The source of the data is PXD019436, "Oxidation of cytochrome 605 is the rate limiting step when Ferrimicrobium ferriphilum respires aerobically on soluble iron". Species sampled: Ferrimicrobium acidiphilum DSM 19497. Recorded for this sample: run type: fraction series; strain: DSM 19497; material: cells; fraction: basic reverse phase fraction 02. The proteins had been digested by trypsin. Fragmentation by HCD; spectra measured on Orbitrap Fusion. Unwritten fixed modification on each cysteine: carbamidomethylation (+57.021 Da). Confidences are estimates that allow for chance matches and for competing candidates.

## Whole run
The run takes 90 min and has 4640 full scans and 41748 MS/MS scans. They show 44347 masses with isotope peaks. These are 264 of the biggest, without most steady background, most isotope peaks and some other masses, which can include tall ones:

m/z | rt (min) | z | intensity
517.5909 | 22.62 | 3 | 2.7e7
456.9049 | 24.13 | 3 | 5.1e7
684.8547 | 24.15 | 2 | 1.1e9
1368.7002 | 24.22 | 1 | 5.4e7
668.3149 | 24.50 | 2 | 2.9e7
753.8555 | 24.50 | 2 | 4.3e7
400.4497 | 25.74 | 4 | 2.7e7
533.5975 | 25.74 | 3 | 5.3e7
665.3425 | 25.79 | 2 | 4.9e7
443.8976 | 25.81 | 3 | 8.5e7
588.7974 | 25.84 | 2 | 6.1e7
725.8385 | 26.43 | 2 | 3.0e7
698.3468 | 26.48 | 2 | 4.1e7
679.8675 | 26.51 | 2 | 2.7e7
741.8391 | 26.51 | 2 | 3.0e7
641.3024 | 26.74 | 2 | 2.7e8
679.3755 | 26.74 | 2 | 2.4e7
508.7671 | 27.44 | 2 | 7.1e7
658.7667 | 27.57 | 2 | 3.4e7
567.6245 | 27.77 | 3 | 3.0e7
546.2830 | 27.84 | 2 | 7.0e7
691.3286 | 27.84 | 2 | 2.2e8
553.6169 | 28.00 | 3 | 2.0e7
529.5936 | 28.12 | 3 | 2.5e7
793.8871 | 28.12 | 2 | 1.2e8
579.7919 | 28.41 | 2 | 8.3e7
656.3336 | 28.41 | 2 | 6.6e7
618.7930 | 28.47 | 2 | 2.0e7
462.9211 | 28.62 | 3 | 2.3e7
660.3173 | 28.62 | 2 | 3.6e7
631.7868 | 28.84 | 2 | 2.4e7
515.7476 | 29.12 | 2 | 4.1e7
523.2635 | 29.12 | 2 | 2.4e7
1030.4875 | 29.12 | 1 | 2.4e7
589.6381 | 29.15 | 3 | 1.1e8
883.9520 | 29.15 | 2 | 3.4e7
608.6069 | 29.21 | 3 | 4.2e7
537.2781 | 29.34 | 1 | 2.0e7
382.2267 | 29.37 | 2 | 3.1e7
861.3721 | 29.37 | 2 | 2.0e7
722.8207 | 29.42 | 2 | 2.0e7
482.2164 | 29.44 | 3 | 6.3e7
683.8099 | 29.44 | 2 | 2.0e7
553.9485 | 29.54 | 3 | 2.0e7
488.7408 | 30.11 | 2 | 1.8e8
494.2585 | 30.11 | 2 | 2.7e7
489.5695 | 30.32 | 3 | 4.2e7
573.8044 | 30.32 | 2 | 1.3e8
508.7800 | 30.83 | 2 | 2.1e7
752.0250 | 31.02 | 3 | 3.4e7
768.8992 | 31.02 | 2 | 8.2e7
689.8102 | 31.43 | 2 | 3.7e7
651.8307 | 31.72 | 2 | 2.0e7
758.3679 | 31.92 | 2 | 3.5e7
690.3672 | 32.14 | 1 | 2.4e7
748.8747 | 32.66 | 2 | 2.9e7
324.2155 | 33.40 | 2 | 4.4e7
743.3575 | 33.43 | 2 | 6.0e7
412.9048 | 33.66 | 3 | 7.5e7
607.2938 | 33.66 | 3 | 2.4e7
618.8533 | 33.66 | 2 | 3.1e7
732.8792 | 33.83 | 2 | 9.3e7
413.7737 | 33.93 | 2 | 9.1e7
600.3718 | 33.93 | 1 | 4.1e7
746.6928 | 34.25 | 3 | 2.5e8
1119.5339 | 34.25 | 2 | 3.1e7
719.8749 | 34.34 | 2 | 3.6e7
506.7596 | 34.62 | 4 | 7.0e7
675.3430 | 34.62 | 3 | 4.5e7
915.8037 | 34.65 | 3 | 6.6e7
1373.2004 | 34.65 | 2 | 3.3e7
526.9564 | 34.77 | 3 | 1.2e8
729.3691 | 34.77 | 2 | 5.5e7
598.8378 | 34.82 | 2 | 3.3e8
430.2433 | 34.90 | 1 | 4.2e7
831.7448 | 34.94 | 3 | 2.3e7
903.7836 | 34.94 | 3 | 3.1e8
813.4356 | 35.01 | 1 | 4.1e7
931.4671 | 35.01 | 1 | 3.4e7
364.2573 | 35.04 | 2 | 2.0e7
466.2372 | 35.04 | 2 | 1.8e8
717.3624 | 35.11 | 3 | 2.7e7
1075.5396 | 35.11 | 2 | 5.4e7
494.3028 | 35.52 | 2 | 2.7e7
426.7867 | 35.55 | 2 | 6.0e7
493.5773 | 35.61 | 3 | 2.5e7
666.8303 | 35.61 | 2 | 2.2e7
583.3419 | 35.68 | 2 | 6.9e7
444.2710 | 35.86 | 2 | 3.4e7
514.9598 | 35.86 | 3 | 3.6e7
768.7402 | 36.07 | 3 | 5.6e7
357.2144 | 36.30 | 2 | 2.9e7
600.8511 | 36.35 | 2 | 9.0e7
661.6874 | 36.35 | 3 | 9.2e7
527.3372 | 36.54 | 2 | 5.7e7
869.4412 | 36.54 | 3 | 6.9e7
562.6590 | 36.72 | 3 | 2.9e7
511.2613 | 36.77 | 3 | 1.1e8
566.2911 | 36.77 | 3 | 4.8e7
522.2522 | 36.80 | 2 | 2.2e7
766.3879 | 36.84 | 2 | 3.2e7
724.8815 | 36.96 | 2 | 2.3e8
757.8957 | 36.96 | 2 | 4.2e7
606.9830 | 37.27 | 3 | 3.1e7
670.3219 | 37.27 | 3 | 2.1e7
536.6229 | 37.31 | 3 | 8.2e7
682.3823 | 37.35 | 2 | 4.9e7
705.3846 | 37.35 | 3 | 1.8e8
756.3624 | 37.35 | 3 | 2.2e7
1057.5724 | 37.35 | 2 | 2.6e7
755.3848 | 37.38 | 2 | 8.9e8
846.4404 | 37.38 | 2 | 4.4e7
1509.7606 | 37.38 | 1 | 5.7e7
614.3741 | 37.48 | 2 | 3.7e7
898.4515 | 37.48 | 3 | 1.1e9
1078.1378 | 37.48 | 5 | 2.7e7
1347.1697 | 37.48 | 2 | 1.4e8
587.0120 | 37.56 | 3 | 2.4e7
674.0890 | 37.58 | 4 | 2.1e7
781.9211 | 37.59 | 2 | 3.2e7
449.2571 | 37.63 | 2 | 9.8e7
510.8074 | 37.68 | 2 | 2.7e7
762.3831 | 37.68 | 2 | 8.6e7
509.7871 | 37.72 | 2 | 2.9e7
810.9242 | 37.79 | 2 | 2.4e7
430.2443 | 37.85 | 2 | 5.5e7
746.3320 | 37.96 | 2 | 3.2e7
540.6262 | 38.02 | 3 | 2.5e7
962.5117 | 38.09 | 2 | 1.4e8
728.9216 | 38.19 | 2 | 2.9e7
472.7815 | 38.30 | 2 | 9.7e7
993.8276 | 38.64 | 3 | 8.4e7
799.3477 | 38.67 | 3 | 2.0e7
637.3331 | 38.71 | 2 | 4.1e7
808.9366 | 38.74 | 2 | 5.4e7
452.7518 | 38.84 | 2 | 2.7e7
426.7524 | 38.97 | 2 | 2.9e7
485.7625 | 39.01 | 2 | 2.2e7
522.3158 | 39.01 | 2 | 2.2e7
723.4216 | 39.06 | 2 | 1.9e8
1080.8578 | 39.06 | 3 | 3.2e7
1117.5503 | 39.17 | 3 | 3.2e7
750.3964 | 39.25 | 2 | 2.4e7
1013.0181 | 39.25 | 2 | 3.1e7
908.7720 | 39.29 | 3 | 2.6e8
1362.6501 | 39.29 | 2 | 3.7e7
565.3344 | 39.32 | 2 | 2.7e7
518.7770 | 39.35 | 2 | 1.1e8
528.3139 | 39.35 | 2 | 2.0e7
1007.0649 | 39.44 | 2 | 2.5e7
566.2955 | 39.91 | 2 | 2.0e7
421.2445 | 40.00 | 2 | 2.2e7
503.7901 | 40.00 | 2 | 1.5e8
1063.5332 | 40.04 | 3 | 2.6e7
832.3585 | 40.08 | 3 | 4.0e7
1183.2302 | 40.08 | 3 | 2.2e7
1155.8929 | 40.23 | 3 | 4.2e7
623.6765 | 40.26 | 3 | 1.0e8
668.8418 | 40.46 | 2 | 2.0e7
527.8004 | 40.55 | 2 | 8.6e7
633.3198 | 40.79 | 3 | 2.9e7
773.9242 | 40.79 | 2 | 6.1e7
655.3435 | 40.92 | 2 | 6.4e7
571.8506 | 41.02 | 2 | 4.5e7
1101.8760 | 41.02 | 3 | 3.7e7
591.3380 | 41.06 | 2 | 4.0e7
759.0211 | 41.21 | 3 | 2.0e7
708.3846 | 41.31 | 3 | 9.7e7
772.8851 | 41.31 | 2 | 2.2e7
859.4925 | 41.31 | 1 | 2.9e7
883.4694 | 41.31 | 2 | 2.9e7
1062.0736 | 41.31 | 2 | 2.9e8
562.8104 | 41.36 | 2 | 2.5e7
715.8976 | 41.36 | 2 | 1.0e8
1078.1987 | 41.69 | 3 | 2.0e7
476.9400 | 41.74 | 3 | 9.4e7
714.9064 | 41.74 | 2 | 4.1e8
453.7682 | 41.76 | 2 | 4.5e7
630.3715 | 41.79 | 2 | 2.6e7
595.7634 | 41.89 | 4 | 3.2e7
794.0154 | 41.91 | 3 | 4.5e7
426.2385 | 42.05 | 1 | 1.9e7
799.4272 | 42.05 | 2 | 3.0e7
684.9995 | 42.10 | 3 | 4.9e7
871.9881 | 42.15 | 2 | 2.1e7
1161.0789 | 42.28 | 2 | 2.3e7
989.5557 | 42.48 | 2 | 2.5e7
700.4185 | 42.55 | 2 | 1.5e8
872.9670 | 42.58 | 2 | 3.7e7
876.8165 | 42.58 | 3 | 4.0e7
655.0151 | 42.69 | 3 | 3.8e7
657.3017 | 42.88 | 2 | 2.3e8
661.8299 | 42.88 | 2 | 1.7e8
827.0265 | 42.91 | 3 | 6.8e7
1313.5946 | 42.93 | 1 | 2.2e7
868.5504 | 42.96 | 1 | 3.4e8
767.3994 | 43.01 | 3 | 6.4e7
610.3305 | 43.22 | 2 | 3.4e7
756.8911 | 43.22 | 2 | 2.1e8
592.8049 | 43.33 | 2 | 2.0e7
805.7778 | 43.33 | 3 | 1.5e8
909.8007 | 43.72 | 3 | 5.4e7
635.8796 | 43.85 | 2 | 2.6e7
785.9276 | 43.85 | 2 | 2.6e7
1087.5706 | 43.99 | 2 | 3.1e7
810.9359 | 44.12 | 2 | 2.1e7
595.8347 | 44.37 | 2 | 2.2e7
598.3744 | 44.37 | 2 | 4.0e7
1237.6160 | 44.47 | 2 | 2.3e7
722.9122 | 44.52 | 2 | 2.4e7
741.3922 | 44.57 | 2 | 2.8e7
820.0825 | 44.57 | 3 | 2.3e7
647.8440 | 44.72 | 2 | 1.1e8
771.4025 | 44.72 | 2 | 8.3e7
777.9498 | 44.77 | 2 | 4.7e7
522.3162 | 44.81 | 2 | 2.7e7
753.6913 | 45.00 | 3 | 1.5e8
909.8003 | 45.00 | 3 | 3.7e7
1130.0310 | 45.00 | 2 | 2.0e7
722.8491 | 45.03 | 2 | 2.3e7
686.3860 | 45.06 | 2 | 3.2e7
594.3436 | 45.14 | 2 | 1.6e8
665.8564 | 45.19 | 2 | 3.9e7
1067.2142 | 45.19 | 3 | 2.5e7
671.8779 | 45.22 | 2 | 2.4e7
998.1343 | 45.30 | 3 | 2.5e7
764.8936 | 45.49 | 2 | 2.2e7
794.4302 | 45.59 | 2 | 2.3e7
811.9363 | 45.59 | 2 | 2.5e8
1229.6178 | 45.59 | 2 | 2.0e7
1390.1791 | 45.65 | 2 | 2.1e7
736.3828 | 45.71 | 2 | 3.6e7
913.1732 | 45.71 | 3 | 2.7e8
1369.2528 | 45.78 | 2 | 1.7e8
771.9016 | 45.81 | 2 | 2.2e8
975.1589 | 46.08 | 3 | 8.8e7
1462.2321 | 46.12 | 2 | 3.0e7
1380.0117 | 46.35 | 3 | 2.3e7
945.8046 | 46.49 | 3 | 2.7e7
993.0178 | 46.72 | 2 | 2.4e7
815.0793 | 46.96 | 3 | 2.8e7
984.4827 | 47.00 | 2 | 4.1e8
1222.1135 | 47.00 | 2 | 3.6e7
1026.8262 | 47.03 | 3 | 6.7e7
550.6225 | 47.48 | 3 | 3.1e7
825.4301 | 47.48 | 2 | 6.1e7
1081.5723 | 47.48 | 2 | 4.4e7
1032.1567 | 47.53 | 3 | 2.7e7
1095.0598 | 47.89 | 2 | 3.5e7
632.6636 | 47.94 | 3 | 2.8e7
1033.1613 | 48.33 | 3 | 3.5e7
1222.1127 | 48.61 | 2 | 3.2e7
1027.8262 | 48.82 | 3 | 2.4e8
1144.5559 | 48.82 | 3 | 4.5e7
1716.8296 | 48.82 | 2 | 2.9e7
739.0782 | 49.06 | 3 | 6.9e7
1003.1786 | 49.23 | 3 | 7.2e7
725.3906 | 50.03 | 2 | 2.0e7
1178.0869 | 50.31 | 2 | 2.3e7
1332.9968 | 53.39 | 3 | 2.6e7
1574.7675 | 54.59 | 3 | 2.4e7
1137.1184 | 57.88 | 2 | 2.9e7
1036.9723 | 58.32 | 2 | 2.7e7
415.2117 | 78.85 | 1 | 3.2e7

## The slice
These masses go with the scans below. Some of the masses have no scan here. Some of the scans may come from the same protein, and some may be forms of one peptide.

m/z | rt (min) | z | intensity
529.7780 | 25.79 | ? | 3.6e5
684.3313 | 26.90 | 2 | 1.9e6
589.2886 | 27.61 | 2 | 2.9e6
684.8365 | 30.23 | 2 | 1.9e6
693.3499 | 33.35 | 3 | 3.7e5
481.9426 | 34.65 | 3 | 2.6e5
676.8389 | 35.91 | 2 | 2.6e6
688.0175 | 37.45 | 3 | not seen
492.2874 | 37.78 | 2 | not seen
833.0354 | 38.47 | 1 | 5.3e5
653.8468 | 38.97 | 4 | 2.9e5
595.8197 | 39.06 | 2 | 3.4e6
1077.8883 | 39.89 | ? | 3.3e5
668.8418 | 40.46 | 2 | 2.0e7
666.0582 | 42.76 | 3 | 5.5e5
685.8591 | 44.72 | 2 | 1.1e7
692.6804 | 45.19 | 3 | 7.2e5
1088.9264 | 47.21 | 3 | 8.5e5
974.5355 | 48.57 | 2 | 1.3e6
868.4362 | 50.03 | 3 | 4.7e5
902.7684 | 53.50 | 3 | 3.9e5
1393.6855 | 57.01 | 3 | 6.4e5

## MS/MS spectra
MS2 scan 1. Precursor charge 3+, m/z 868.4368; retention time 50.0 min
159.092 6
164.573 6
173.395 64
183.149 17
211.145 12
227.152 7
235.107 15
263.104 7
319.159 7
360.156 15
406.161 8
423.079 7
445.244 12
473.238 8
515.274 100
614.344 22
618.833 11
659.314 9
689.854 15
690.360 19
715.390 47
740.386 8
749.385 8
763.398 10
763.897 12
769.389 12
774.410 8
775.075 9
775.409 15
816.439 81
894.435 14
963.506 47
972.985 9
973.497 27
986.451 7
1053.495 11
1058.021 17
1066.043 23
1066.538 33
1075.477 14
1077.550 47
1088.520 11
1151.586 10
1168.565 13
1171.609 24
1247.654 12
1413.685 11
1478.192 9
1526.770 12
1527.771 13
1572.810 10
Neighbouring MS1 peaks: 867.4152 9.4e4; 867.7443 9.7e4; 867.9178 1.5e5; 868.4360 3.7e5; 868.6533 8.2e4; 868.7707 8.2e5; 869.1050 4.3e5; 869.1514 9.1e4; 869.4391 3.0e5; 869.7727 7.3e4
Peak annotations:
515.274,y4
614.344,y5 +V
715.390,y6 +T
816.439,y7 +T
963.506,y8 +F
1077.550,y9 +N
1247.654,y11 +GI
1572.810,y14 +PID
972.985,y17++ +EDK
1066.043,y18++ +W
263.104,b2 +DF
360.156,b3 +P
473.238,b4 +L
659.314,b5 +W
1413.685,b12
1526.770,b13 +I
894.435,b15++ +NF
235.107,a2
445.244,a4
183.149,internal PL-CO
211.145,internal PL
769.389,internal PLWEDK
159.092,immonium W
1066.538,y18++ isotope
1527.771,b13 isotope
Leading candidate: DFPLWEDKPIDGINFTTVPGWR
How sure: 99%
Protein: Uncharacterized protein (FEAC_14840, A0A0D8FWP8)

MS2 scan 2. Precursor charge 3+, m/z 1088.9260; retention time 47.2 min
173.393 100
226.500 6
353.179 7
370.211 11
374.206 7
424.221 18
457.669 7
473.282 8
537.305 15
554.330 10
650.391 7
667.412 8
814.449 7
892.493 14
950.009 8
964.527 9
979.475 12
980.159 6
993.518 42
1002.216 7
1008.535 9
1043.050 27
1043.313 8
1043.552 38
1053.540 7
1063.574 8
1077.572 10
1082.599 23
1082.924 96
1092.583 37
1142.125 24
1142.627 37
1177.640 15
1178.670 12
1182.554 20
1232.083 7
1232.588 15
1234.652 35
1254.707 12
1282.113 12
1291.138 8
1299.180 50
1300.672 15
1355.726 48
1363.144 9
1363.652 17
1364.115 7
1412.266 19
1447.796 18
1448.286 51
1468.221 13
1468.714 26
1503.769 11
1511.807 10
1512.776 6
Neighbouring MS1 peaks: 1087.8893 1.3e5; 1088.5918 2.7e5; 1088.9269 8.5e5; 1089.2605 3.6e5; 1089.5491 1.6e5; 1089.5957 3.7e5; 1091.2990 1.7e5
Peak annotations:
892.493,y17++
950.009,y18++ +D
993.518,y19++ +S
1043.050,y20++ +V
1092.583,y21++ +V
1142.125,y22++ +V
1177.640,y23++ +A
1234.652,y24++ +N
1299.180,y25++ +E
1355.726,y26++ +L
1412.266,y27++ +L
1447.796,y28++ +A
1511.807,y29++ +Q
370.211,b3 +QLQ
554.330,b5 +AL
667.412,b6 +L
353.179,b3-NH3
424.221,b4-NH3
537.305,b5-NH3
650.391,b6-NH3
964.527,b9-NH3
1063.574,b10-NH3
1282.113,b25-NH3++
1082.599,parent-H2O+++
1082.924,parent-NH3+++
1043.552,y20++ isotope
1142.627,y22++ isotope
1448.286,y28++ isotope
Leading candidate: QLQALLENAVVVSDENSSADSVRPGLIVALR isolated at M+1
How sure: 90%
Protein: Transcription elongation factor GreA (greA, A0A0D8FW35)

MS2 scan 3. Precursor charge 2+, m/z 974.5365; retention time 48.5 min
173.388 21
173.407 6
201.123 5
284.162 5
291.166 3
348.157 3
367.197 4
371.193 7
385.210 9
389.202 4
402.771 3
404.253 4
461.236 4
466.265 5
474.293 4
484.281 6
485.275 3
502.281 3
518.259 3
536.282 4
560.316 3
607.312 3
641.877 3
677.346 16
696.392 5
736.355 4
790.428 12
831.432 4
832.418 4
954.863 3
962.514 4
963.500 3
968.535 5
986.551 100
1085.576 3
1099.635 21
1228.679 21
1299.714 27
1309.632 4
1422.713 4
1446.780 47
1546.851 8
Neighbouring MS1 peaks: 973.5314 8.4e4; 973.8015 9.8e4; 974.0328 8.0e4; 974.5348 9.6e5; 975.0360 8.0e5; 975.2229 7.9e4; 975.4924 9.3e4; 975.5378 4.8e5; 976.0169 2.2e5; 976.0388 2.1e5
Peak annotations:
291.166,y3 +GSK
404.253,y4 +L
677.346,y7 +GSE
790.428,y8 +I
986.551,y10 +PV
1099.635,y11 +I
1228.679,y12 +Q(+0.98)
1299.714,y13 +A
1446.780,y14 +F
201.123,b2 +IS
502.281,b5 +TTV
962.514,b9
968.535,y10-H2O
284.162,b3-H2O
385.210,b4-H2O
484.281,b5-H2O
474.293,a5
348.157,internal FAQ(+0.98)
389.202,internal STTV
461.236,internal FAQ(+0.98)I
Leading candidate: ISTTVFAQ(+0.98)IPVIGSELGSK
How sure: 99%
Protein: Inner membrane protein YhjD (yhjD, A0A0D8FVZ0)

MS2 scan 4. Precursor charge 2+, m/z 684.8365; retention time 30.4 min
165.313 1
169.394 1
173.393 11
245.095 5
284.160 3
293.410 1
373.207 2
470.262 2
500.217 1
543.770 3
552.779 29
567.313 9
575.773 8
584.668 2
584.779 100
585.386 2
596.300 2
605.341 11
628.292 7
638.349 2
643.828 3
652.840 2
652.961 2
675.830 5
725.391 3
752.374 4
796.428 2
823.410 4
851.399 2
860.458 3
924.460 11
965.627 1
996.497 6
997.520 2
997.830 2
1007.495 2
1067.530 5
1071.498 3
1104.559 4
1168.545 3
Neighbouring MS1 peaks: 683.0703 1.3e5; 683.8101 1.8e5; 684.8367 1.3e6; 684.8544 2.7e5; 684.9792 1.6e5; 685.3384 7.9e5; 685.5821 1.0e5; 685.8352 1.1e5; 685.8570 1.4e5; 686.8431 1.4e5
Peak annotations:
605.341,y5
752.374,y6 +M(+15.99)
823.410,y7 +A
924.460,y8 +T
1071.498,y9 +M(+15.99)
1168.545,y10 +P
584.779,y10++
628.292,y11++ +S
860.458,y8-CH4SO
1007.495,y9-CH4SO
552.779,y10-CH4SO++
575.773,y10-H2O++
652.840,parent-CH4SO++
675.830,parent-H2O++
245.095,internal PM(+15.99)
Leading candidate: LSPM(+15.99)TAM(+15.99)PSFVR
How sure: 99%
Protein: Uncharacterized protein (FEAC_24890, A0A0D8FRP0)
Apparently also in the isolation window: TSIAAEASAPPPEK, charge 2, m/z 684.85; its peaks: b4 373.207, y4 470.262, y5 567.313, y6 638.349, b11 996.497, y11 1067.530

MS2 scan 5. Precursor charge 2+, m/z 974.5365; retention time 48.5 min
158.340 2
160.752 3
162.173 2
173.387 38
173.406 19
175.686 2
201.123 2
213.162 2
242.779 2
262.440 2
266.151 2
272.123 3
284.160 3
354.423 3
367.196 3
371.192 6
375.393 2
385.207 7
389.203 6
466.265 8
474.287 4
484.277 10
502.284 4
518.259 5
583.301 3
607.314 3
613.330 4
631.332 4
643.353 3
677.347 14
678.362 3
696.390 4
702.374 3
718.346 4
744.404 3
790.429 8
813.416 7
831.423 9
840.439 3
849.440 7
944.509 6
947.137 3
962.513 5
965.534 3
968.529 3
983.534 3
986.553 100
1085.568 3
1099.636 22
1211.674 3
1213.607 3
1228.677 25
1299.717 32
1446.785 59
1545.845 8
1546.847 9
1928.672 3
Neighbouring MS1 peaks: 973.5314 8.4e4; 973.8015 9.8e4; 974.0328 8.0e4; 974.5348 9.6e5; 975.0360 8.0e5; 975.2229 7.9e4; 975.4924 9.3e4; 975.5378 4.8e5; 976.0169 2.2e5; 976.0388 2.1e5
Same precursor as scan 3 and at about the same time. Recurring here: that scan's b9, y7, y8, y10, y11, y12, y13 and y14.
Peak annotations:
677.347,y7
790.429,y8 +I
986.553,y10 +PV
1099.636,y11 +I
1228.677,y12 +Q(+0.98)
1299.717,y13 +A
1446.785,y14 +F
1545.845,y15 +V
201.123,b2 +IS
502.284,b5 +TTV
849.440,b8 +FAQ(+0.98)
962.513,b9 +I
284.160,b3-H2O
385.207,b4-H2O
484.277,b5-H2O
831.423,b8-H2O
944.509,b9-H2O
965.534,parent-H2O++
213.162,internal VI
389.203,internal STTV
1546.847,y15 isotope
Leading candidate: ISTTVFAQ(+0.98)IPVIGSELGSK
How sure: 99%
Protein: Inner membrane protein YhjD (yhjD, A0A0D8FVZ0)

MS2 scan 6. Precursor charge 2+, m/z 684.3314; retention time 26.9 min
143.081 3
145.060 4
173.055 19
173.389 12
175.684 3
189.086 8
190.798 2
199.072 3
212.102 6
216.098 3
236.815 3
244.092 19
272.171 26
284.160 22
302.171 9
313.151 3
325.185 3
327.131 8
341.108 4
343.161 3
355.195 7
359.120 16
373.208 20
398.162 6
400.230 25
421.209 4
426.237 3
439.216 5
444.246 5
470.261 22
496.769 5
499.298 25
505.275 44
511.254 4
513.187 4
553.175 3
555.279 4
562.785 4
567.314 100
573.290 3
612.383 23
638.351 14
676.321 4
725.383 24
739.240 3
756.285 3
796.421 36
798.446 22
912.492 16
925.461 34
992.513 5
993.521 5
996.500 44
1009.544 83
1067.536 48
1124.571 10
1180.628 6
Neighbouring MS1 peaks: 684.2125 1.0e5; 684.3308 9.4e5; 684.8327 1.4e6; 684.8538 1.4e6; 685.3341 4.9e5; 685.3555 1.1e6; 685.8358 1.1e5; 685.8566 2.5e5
Peak annotations:
272.171,y2 +PR
400.230,y3 +Q
499.298,y4 +V
612.383,y5 +L
798.446,y7 +DA
912.492,y8 +N
1009.544,y9 +P
505.275,y9++
1124.571,y10 +D
562.785,y10++
173.055,b2 +DG
244.092,b3 +A
359.120,b4 +D
756.285,b8
992.513,y9-NH3
341.108,b4-H2O
145.060,a2
216.098,a3
212.102,internal PN
325.185,internal VQP
327.131,internal DPN
511.254,internal PNDAL
993.521,y9-NH3 isotope
Leading candidate: DGADPNDALVQPR
How sure: 99%
Protein: Putative gamma-glutamyltransferase YwrD (ywrD, A0A0D8FZ09)
Apparently also in the isolation window: TSIAAEASAPPPEK, charge 2, m/z 684.85; its peaks: b2 189.086, b3 302.171, b4 373.208, b5 444.246, y4 470.261, y5 567.314, b6 573.290, y6 638.351, y7 725.383, y8 796.421, y9 925.461, b11 996.500, y11 1067.536, y12 1180.628

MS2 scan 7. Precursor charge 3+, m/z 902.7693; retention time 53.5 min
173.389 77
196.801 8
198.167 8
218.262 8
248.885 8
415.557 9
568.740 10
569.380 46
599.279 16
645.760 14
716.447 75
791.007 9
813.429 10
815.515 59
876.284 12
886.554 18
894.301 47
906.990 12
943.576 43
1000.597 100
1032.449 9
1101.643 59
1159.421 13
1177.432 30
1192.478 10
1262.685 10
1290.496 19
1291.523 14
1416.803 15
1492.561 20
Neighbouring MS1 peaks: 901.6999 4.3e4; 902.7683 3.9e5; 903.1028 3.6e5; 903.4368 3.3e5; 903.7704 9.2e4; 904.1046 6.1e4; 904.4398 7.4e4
Peak annotations:
569.380,y5
716.447,y6 +F
815.515,y7 +V
886.554,y8 +A
943.576,y9 +G
1000.597,y10 +G
1101.643,y11 +T
1416.803,y14 +SDL
894.301,b7
1177.432,b9 +PW
1492.561,b12 +LSD
876.284,b7-H2O
1159.421,b9-H2O
Leading candidate: VSECCEEPWLSDLTGGAVFPLALR
How sure: 90%
Protein: Uncharacterized protein (FEAC_14840, A0A0D8FWP8)

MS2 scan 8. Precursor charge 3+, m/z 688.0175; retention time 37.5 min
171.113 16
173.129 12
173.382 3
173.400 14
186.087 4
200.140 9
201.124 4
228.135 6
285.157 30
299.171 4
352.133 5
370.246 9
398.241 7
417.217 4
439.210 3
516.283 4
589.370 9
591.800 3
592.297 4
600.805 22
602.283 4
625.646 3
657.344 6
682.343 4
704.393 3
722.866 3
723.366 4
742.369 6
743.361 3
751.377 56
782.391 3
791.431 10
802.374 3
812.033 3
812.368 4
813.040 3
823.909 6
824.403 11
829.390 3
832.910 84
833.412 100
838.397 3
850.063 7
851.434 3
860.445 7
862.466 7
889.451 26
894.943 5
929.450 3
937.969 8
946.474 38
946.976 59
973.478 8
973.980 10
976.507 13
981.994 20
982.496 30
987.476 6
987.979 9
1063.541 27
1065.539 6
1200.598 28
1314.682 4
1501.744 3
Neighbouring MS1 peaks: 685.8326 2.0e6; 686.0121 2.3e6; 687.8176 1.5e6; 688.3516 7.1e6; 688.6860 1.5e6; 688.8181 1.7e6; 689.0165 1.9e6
Peak annotations:
589.370,y5
704.393,y6 +D
791.431,y7 +S
976.507,y9 +NA
1063.541,y10 +S
657.344,y12++ +IH
722.866,y13++ +M
1501.744,y14 +G
751.377,y14++
832.910,y15++ +Y
889.451,y16++ +L
946.474,y17++ +N
981.994,y18++ +A
171.113,b2 +VA
285.157,b3 +N
398.241,b4 +L
1200.598,b11
600.805,b11++
894.943,b17++
592.297,y11-NH3++
742.369,y14-H2O++
823.909,y15-H2O++
824.403,y15-NH3++
937.969,y17-NH3++
973.478,y18-NH3++
982.496,b9-NH3
591.800,b11-H2O++
370.246,a4
682.343,parent-NH3+++
173.129,internal TV-CO
186.087,internal AN
200.140,internal NL-CO
201.124,internal TV
228.135,internal NL
299.171,internal ANL
352.133,internal YGM
723.366,y13++ isotope
833.412,y15++ isotope
946.976,y17++ isotope
973.980,y18-NH3++ isotope
Leading candidate: VANLYGMIHSNASDTLTVR
How sure: 99%
Protein: Alkyl hydroperoxide reductase subunit C (FEAC_13370, A0A0D8FU90)

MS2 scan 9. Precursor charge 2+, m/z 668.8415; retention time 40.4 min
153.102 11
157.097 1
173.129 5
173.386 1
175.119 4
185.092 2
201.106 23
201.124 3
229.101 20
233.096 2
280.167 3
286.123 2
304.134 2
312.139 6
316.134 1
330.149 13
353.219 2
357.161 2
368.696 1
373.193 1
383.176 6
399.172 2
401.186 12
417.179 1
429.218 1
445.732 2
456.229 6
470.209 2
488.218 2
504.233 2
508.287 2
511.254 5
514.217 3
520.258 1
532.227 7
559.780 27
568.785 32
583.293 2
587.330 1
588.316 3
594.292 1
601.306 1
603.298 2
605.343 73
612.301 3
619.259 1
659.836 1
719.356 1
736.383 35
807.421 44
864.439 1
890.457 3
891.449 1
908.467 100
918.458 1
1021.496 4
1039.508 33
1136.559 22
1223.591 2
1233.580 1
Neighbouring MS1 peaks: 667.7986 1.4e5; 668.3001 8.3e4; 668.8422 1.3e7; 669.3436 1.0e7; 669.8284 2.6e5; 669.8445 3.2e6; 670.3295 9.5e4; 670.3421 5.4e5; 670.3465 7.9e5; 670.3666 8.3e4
Compared with scan 4, this peptide measures about 31.99 Da lighter. The peaks in common include scan 4's y5. Shifted by that mass, divided by the ion's charge: that scan's y9 to 1039.508, y10 to 1136.559, y10++ to 568.785, y11++ to 612.301.
Peak annotations:
175.119,y1 +R
508.287,y4 +SFV
605.343,y5 +P
736.383,y6 +M
368.696,y6++
807.421,y7 +A
908.467,y8 +T
1039.508,y9 +M
520.258,y9++
1136.559,y10 +P
568.785,y10++
1223.591,y11 +S
612.301,y11++
201.124,b2 +LS
429.218,b4 +PM
601.306,b6 +TA
587.330,y5-H2O
588.316,y5-NH3
719.356,y6-NH3
890.457,y8-H2O
891.449,y8-NH3
445.732,y8-H2O++
1021.496,y9-H2O
511.254,y9-H2O++
559.780,y10-H2O++
603.298,y11-H2O++
280.167,b3-H2O
583.293,b6-H2O
173.129,a2
659.836,parent-H2O++
157.097,internal SP-CO
185.092,internal SP
201.106,internal PM-CO
229.101,internal PM
233.096,internal MT
286.123,internal MTA-H2O
304.134,internal MTA
312.139,internal PMT-H2O
316.134,internal SPM
330.149,internal PMT
401.186,internal PMTA
417.179,internal SPMT
532.227,internal PMTAM
Leading candidate: LSPMTAMPSFVR
How sure: 99%
Protein: Uncharacterized protein (FEAC_24890, A0A0D8FRP0)

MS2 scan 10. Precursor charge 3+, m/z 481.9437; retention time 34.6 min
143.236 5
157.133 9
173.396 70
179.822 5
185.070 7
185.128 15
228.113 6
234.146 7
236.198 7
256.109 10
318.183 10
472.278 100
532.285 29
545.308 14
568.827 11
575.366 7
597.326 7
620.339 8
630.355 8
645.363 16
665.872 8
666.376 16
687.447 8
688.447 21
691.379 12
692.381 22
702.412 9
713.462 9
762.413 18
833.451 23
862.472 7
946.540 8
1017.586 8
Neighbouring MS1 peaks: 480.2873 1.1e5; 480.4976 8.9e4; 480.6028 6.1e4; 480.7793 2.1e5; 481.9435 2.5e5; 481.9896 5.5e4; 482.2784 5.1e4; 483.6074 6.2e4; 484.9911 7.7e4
Peak annotations:
620.339,y5
691.379,y6 +A
762.413,y7 +A
833.451,y8 +A
946.540,y9 +L
630.355,y12++ +EAL
665.872,y13++ +A
185.128,b2 +LA
157.133,a2
Leading candidate: LAEALLAAATN(+0.98)TKR
How sure: 90%
Protein: Recombination protein RecR (recR, A0A0D8FTF8)

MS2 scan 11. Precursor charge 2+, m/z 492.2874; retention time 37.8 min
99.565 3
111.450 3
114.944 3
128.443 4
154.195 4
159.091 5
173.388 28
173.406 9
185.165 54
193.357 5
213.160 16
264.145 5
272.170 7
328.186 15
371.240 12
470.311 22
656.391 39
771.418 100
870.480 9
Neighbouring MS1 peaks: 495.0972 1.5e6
Peak annotations:
272.170,y2 +PR
371.240,y3 +V
470.311,y4 +V
656.391,y5 +W
771.418,y6 +D
870.480,y7 +V
213.160,b2 +LV
328.186,b3 +D
185.165,a2
159.091,immonium W
Leading candidate: LVDWVVPR
How sure: 99%
Protein: Multidrug resistance protein MdtG (mdtG2, A0A0D8FT92)

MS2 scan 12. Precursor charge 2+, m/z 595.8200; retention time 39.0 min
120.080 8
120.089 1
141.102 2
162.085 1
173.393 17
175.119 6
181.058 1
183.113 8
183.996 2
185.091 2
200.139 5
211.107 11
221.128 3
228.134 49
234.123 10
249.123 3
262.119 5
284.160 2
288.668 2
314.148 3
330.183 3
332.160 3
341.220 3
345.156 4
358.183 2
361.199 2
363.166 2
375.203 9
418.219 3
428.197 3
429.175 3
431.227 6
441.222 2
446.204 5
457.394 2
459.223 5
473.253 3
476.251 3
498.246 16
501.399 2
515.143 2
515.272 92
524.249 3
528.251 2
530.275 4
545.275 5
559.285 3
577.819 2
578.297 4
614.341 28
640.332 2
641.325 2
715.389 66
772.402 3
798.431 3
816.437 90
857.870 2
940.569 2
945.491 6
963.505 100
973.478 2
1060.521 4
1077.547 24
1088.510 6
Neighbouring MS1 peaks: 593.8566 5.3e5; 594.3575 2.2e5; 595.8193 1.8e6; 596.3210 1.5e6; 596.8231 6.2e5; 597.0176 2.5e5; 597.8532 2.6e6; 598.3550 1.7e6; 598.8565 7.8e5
Against scan 1, this peptide measures about 1412.66 Da lighter. Shared peaks include that scan's y4, y5, y6, y7, y8 and y9.
Peak annotations:
175.119,y1 +R
361.199,y2 +W
418.219,y3 +G
515.272,y4 +P
614.341,y5 +V
715.389,y6 +T
816.437,y7 +T
963.505,y8 +F
1077.547,y9 +N
228.134,b2 +IN
375.203,b3 +F
476.251,b4 +T
498.246,y4-NH3
798.431,y7-H2O
945.491,y8-H2O
473.253,y8-H2O++
1060.521,y9-NH3
530.275,y9-H2O++
211.107,b2-NH3
459.223,b4-NH3
559.285,b5-H2O
200.139,a2
221.128,internal FT-CO
234.123,internal NF-CO
249.123,internal FT
262.119,internal NF
345.156,internal NFT-H2O
363.166,internal NFT
120.080,immonium F
Leading candidate: INFTTVPGWR
How sure: 99%
Protein: Uncharacterized protein (FEAC_14840, A0A0D8FWP8)

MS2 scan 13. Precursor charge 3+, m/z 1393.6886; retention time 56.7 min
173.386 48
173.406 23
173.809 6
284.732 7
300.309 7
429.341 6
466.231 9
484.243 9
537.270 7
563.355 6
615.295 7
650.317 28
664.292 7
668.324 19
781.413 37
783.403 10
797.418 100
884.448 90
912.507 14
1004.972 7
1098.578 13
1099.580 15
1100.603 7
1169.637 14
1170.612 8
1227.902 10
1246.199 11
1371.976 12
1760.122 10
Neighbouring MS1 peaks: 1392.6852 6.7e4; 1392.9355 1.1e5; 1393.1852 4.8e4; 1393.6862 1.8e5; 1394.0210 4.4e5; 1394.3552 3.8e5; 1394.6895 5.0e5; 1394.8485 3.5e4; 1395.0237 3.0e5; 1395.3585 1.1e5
Peak annotations:
797.418,y7
884.448,y8 +S
1098.578,y10 +TL
1169.637,y11 +A
484.243,b5
912.507,b9
466.231,b5-H2O
668.324,b7-H2O
781.413,b8-H2O
537.270,internal PPNDL
1099.580,y10 isotope
Leading candidate: (-17.03)-QLSTATTILQQDEAYCTLAVNSDLYNLATLSPPNDLNK
How sure: 60%
Protein: Uncharacterized protein (FEAC_24890, A0A0D8FRP0), if the peptide is right

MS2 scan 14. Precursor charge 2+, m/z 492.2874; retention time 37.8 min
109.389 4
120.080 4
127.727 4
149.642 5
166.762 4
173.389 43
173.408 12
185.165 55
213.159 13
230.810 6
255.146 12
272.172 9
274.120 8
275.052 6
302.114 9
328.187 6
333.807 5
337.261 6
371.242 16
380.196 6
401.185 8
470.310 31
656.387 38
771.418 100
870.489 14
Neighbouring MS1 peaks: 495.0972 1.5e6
The same precursor as scan 11 and at about the same time. Shared peaks include scan 11's b2, b3, y2, y3, y4, y5, y6 and y7.
Peak annotations:
272.172,y2 +PR
371.242,y3 +V
470.310,y4 +V
656.387,y5 +W
771.418,y6 +D
870.489,y7 +V
213.159,b2 +LV
328.187,b3 +D
255.146,y2-NH3
185.165,a2
274.120,internal DW-CO
302.114,internal DW
401.185,internal VDW
Leading candidate: LVDWVVPR
How sure: 99%
Protein: Multidrug resistance protein MdtG (mdtG2, A0A0D8FT92)

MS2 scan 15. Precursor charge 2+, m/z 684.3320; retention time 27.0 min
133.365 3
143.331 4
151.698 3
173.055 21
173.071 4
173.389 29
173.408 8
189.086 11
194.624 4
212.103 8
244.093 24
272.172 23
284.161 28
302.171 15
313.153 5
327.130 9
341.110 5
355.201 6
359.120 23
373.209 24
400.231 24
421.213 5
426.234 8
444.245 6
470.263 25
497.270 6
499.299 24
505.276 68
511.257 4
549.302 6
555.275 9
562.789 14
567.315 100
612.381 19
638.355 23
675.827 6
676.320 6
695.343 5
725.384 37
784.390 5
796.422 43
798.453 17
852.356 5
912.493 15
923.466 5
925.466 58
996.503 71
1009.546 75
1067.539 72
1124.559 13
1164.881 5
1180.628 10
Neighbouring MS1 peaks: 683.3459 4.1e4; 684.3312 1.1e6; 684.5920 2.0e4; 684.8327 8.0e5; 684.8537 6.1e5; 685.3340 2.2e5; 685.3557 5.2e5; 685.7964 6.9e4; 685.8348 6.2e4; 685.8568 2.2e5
Same precursor as scan 6 and at about the same time. The peaks in common include that scan's y4, y5, y7, y8, y9, y9++, y10 and y10++.
Peak annotations:
272.172,y2 +PR
400.231,y3 +Q
499.299,y4 +V
612.381,y5 +L
798.453,y7 +DA
912.493,y8 +N
1009.546,y9 +P
505.276,y9++
1124.559,y10 +D
562.789,y10++
173.055,b2 +DG
244.093,b3 +A
359.120,b4 +D
341.110,b4-H2O
675.827,parent-NH3++
327.130,internal DPN
Leading candidate: DGADPNDALVQPR
How sure: 99%
Protein: Putative gamma-glutamyltransferase YwrD (ywrD, A0A0D8FZ09)
Apparently also in the isolation window: TSIAAEASAPPPEK, charge 2, m/z 684.85; its peaks: b2 189.086, b3 302.171, b4 373.209, b5 444.245, y4 470.263, y5 567.315, y6 638.355, y7 725.384, y8 796.422, y9 925.466, b11 996.503, y11 1067.539, y12 1180.628

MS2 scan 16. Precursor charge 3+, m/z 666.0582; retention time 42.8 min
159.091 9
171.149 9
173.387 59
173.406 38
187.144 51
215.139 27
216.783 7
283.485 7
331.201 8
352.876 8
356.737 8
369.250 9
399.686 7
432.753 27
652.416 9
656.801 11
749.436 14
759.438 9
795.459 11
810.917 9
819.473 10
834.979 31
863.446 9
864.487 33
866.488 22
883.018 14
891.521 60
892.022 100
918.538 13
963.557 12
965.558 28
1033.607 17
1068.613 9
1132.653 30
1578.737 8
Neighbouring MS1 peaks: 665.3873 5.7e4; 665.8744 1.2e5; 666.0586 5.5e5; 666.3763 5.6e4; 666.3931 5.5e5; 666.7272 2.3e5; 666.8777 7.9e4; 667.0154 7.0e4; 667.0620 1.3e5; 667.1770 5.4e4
Peak annotations:
652.416,y6
864.487,y8 +PD
432.753,y8++
963.557,y9 +V
834.979,y16++
891.521,y17++ +L
215.139,b2 +TI
1033.607,b10
749.436,y7-H2O
187.144,a2
369.250,internal VVVA
892.022,y17++ isotope
Leading candidate: TILALVDHGIVPDVVVAHK
How sure: 90%
Protein: Gluconeogenesis factor (FEAC_13550, A0A0D8FUA0)

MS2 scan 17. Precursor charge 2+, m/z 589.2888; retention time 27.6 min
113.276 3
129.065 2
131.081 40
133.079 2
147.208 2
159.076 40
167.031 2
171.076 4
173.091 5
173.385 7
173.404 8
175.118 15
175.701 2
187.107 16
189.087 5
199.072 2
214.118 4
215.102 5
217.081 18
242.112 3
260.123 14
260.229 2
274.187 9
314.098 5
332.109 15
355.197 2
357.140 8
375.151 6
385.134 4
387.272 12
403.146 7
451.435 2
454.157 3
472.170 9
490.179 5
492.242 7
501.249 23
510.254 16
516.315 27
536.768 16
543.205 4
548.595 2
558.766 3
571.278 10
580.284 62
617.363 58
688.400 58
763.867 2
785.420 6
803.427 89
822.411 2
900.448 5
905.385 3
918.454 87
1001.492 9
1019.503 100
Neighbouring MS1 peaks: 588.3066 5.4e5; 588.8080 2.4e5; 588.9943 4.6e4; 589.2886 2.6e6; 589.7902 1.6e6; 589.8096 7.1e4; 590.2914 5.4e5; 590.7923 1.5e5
Peak annotations:
175.118,y1 +R
274.187,y2 +V
387.272,y3 +L
516.315,y4 +E
617.363,y5 +T
688.400,y6 +A
803.427,y7 +N(+0.98)
918.454,y8 +D
1019.503,y9 +T
510.254,y9++
159.076,b2 +SA
260.123,b3 +T
375.151,b4 +D
490.179,b5 +N(+0.98)
785.420,y7-H2O
900.448,y8-H2O
1001.492,y9-H2O
501.249,y9-H2O++
536.768,y10-H2O++
242.112,b3-H2O
357.140,b4-H2O
472.170,b5-H2O
543.205,b6-H2O
131.081,a2
580.284,parent-H2O++
173.091,internal AT
189.087,internal TD-CO
199.072,internal TD-H2O
217.081,internal TD
314.098,internal TDN(+0.98)-H2O
332.109,internal TDN(+0.98)
403.146,internal ATDN(+0.98)
Leading candidate: SATDN(+0.98)ATELVR
How sure: 99%
Protein: ATP synthase gamma chain (atpG, A0A0D8FW94)

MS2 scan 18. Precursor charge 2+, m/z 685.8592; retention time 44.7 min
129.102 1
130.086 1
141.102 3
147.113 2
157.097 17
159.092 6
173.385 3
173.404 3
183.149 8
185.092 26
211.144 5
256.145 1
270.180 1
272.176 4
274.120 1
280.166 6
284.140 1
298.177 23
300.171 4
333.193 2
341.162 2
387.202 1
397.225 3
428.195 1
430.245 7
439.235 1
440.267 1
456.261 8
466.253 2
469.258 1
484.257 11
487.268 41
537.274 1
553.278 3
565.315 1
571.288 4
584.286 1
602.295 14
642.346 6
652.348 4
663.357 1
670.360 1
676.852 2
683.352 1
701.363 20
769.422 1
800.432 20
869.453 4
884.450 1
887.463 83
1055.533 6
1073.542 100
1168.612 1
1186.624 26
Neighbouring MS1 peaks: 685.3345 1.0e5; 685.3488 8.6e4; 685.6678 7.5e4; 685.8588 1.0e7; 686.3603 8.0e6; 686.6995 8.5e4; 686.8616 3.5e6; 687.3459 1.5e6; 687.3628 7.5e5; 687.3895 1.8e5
Peak annotations: no ion series assigned
Leading candidate: none found

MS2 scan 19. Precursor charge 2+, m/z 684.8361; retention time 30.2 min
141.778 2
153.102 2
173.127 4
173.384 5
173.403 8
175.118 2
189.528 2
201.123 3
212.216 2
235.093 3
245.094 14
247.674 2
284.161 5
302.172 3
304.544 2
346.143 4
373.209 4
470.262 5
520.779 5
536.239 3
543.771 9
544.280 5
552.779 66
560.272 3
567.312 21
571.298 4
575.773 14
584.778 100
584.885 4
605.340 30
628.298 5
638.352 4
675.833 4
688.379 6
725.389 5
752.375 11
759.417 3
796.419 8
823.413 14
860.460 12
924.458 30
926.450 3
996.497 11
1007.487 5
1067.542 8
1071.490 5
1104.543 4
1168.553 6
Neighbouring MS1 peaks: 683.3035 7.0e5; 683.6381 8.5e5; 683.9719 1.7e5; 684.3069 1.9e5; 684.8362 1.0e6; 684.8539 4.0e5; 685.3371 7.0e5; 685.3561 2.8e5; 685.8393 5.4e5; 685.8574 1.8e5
Same precursor as scan 4 and at about the same time. Recurring here: that scan's y5, y6, y7, y8, y9, y10, y10++ and y11++.
Peak annotations:
175.118,y1 +R
605.340,y5
752.375,y6 +M(+15.99)
823.413,y7 +A
924.458,y8 +T
1071.490,y9 +M(+15.99)
1168.553,y10 +P
584.778,y10++
628.298,y11++ +S
201.123,b2 +LS
688.379,y6-CH4SO
759.417,y7-CH4SO
860.460,y8-CH4SO
1104.543,y10-CH4SO
552.779,y10-CH4SO++
575.773,y10-H2O++
173.127,a2
675.833,parent-H2O++
245.094,internal PM(+15.99)
346.143,internal PM(+15.99)T
Leading candidate: LSPM(+15.99)TAM(+15.99)PSFVR
How sure: 99%
Protein: Uncharacterized protein (FEAC_24890, A0A0D8FRP0)
Apparently also in the isolation window: TSIAAEASAPPPEK, charge 2, m/z 684.85; its peaks: b3 302.172, b4 373.209, y4 470.262, y5 567.312, y6 638.352, y8 796.419, b11 996.497, y11 1067.542

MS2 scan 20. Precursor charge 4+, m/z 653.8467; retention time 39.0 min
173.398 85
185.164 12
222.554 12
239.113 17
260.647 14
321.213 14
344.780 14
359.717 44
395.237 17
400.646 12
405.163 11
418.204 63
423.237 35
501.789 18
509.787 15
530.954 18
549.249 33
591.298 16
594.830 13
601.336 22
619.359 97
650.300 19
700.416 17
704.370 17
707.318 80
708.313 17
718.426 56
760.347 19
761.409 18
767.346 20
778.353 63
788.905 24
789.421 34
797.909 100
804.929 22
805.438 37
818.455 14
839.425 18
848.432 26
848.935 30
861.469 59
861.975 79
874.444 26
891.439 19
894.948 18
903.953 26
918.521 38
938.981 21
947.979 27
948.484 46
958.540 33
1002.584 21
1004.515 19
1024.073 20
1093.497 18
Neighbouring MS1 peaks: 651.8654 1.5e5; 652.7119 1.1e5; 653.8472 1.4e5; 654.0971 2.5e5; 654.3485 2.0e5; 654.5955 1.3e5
Peak annotations:
418.204,y4
549.249,y5 +M
650.300,y6 +T
707.318,y7 +G
778.353,y8 +A
891.439,y9 +L
1004.515,y10 +L
594.830,y12++ +LA
797.909,y16++
848.432,y17++ +T
947.979,y19++ +AQ
239.113,b2 +HT
423.237,b4 +LA
260.647,b5++ +P
619.359,b6 +V
718.426,b7 +V
359.717,b7++
395.237,b8++ +A
509.787,b10++ +QT
804.929,b16++
861.469,b17++ +L
760.347,y8-H2O
788.905,y16-H2O++
839.425,y17-H2O++
903.953,y18-NH3++
938.981,y19-H2O++
700.416,b7-H2O
805.438,b16++ isotope
848.935,y17++ isotope
861.975,b17++ isotope
948.484,y19++ isotope
Leading candidate: HTLAPVVAQTPDGHLALLAGTMGADR
How sure: 99%
Protein: Putative gamma-glutamyltransferase YwrD (ywrD, A0A0D8FZ09)

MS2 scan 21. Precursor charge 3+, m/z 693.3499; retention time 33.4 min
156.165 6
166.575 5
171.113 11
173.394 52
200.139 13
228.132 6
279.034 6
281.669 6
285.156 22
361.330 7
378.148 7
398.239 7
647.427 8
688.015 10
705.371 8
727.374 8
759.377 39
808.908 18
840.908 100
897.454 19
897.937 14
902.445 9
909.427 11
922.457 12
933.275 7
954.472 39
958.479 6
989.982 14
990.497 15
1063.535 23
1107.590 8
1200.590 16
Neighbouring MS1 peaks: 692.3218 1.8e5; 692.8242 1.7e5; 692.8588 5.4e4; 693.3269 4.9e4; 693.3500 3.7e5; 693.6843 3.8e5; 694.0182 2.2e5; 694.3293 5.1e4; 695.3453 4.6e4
Against scan 8, this peptide measures about 16.00 Da heavier. Recurring here: scan 8's b2, b3, b4 and y10. Moved by the same mass, divided by the ion's charge: scan 8's y14++ to 759.377, y15++ to 840.908, y16++ to 897.454, y17++ to 954.472, y18++ to 989.982.
Peak annotations:
1063.535,y10
1200.590,y11 +H
759.377,y14++ +GM(+15.99)I
840.908,y15++ +Y
897.454,y16++ +L
954.472,y17++ +N
989.982,y18++ +A
171.113,b2 +VA
285.156,b3 +N
398.239,b4 +L
958.479,y9-H2O
727.374,y14-CH4SO++
808.908,y15-CH4SO++
Leading candidate: VANLYGM(+15.99)IHSNASDTLTVR
How sure: 90%
Protein: Alkyl hydroperoxide reductase subunit C (FEAC_13370, A0A0D8FU90)

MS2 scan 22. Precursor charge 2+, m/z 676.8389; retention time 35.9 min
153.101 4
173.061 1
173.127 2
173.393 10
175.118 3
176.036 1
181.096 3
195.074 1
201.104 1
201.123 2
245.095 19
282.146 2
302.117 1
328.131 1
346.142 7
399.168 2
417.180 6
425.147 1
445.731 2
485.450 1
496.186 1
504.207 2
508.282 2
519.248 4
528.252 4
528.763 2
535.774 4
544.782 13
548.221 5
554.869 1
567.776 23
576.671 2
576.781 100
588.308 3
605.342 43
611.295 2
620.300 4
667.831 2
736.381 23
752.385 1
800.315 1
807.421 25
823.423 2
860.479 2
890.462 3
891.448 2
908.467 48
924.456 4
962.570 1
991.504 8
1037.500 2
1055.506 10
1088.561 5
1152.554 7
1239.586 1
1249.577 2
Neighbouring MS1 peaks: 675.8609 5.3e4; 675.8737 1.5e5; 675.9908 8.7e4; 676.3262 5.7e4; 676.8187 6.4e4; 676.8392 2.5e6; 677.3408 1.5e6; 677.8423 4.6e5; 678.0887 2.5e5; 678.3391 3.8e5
Against scan 19, this peptide measures about 15.99 Da lighter. The peaks in common include scan 19's b2, y1 and y5. Moved by the same mass: that scan's y6 to 736.381, y7 to 807.421, y8 to 908.467, y9 to 1055.506, y10 to 1152.554.
Peak annotations:
175.118,y1 +R
508.282,y4 +SFV
605.342,y5 +P
736.381,y6 +M
807.421,y7 +A
908.467,y8 +T
1055.506,y9 +M(+15.99)
528.252,y9++
1152.554,y10 +P
576.781,y10++
1239.586,y11 +S
620.300,y11++
201.123,b2 +LS
588.308,y5-NH3
890.462,y8-H2O
891.448,y8-NH3
445.731,y8-H2O++
991.504,y9-CH4SO
1037.500,y9-H2O
519.248,y9-H2O++
1088.561,y10-CH4SO
544.782,y10-CH4SO++
567.776,y10-H2O++
611.295,y11-H2O++
173.127,a2
667.831,parent-H2O++
245.095,internal PM(+15.99)
328.131,internal PM(+15.99)T-H2O
346.142,internal PM(+15.99)T
417.180,internal PM(+15.99)TA
548.221,internal PM(+15.99)TAM
Leading candidate: LSPM(+15.99)TAMPSFVR
How sure: 99%
Protein: Uncharacterized protein (FEAC_24890, A0A0D8FRP0)

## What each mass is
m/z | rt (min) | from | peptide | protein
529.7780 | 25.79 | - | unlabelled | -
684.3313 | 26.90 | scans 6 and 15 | DGADPNDALVQPR | ywrD
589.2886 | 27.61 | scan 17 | SATDN(+0.98)ATELVR | atpG
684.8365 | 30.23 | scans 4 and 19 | LSPM(+15.99)TAM(+15.99)PSFVR | Uncharacterized protein (A0A0D8FRP0)
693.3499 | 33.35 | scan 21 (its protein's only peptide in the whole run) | VANLYGM(+15.99)IHSNASDTLTVR | Alkyl hydroperoxide reductase subunit C (A0A0D8FU90) (rests on one peptide)
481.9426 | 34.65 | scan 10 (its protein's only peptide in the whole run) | LAEALLAAATN(+0.98)TKR | recR (rests on one peptide)
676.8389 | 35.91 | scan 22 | LSPM(+15.99)TAMPSFVR | Uncharacterized protein (A0A0D8FRP0)
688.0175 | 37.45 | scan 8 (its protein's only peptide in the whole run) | VANLYGMIHSNASDTLTVR | Alkyl hydroperoxide reductase subunit C (A0A0D8FU90) (rests on one peptide)
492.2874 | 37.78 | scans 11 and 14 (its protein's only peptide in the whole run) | LVDWVVPR | mdtG2 (rests on one peptide)
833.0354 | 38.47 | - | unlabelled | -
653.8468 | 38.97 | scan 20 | HTLAPVVAQTPDGHLALLAGTMGADR | ywrD
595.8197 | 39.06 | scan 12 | INFTTVPGWR | Uncharacterized protein (A0A0D8FWP8)
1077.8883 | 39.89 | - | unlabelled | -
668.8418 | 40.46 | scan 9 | LSPMTAMPSFVR | Uncharacterized protein (A0A0D8FRP0)
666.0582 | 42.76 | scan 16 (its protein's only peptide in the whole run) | TILALVDHGIVPDVVVAHK | Gluconeogenesis factor (A0A0D8FUA0) (rests on one peptide)
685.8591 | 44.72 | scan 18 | unlabelled | -
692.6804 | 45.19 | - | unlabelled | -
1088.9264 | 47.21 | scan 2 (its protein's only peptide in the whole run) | QLQALLENAVVVSDENSSADSVRPGLIVALR isolated at M+1 | greA (rests on one peptide)
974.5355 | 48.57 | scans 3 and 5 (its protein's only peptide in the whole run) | ISTTVFAQ(+0.98)IPVIGSELGSK | yhjD (rests on one peptide)
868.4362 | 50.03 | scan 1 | DFPLWEDKPIDGINFTTVPGWR | Uncharacterized protein (A0A0D8FWP8)
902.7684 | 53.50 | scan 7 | VSECCEEPWLSDLTGGAVFPLALR | Uncharacterized protein (A0A0D8FWP8)
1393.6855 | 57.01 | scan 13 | (-17.03)-QLSTATTILQQDEAYCTLAVNSDLYNLATLSPPNDLNK (uncertain) | Uncharacterized protein (A0A0D8FRP0), if the peptide is right

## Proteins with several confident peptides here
- Scans 1, 7 and 12: 3 peptides of Uncharacterized protein (FEAC_14840, A0A0D8FWP8). These scans cover residues 70-93 and 176-197 of its 309 residues.
- Scans 6, 15 and 20: 2 peptides of Putative gamma-glutamyltransferase YwrD (ywrD, A0A0D8FZ09). These scans cover residues 391-416 and 431-443 of its 528 residues.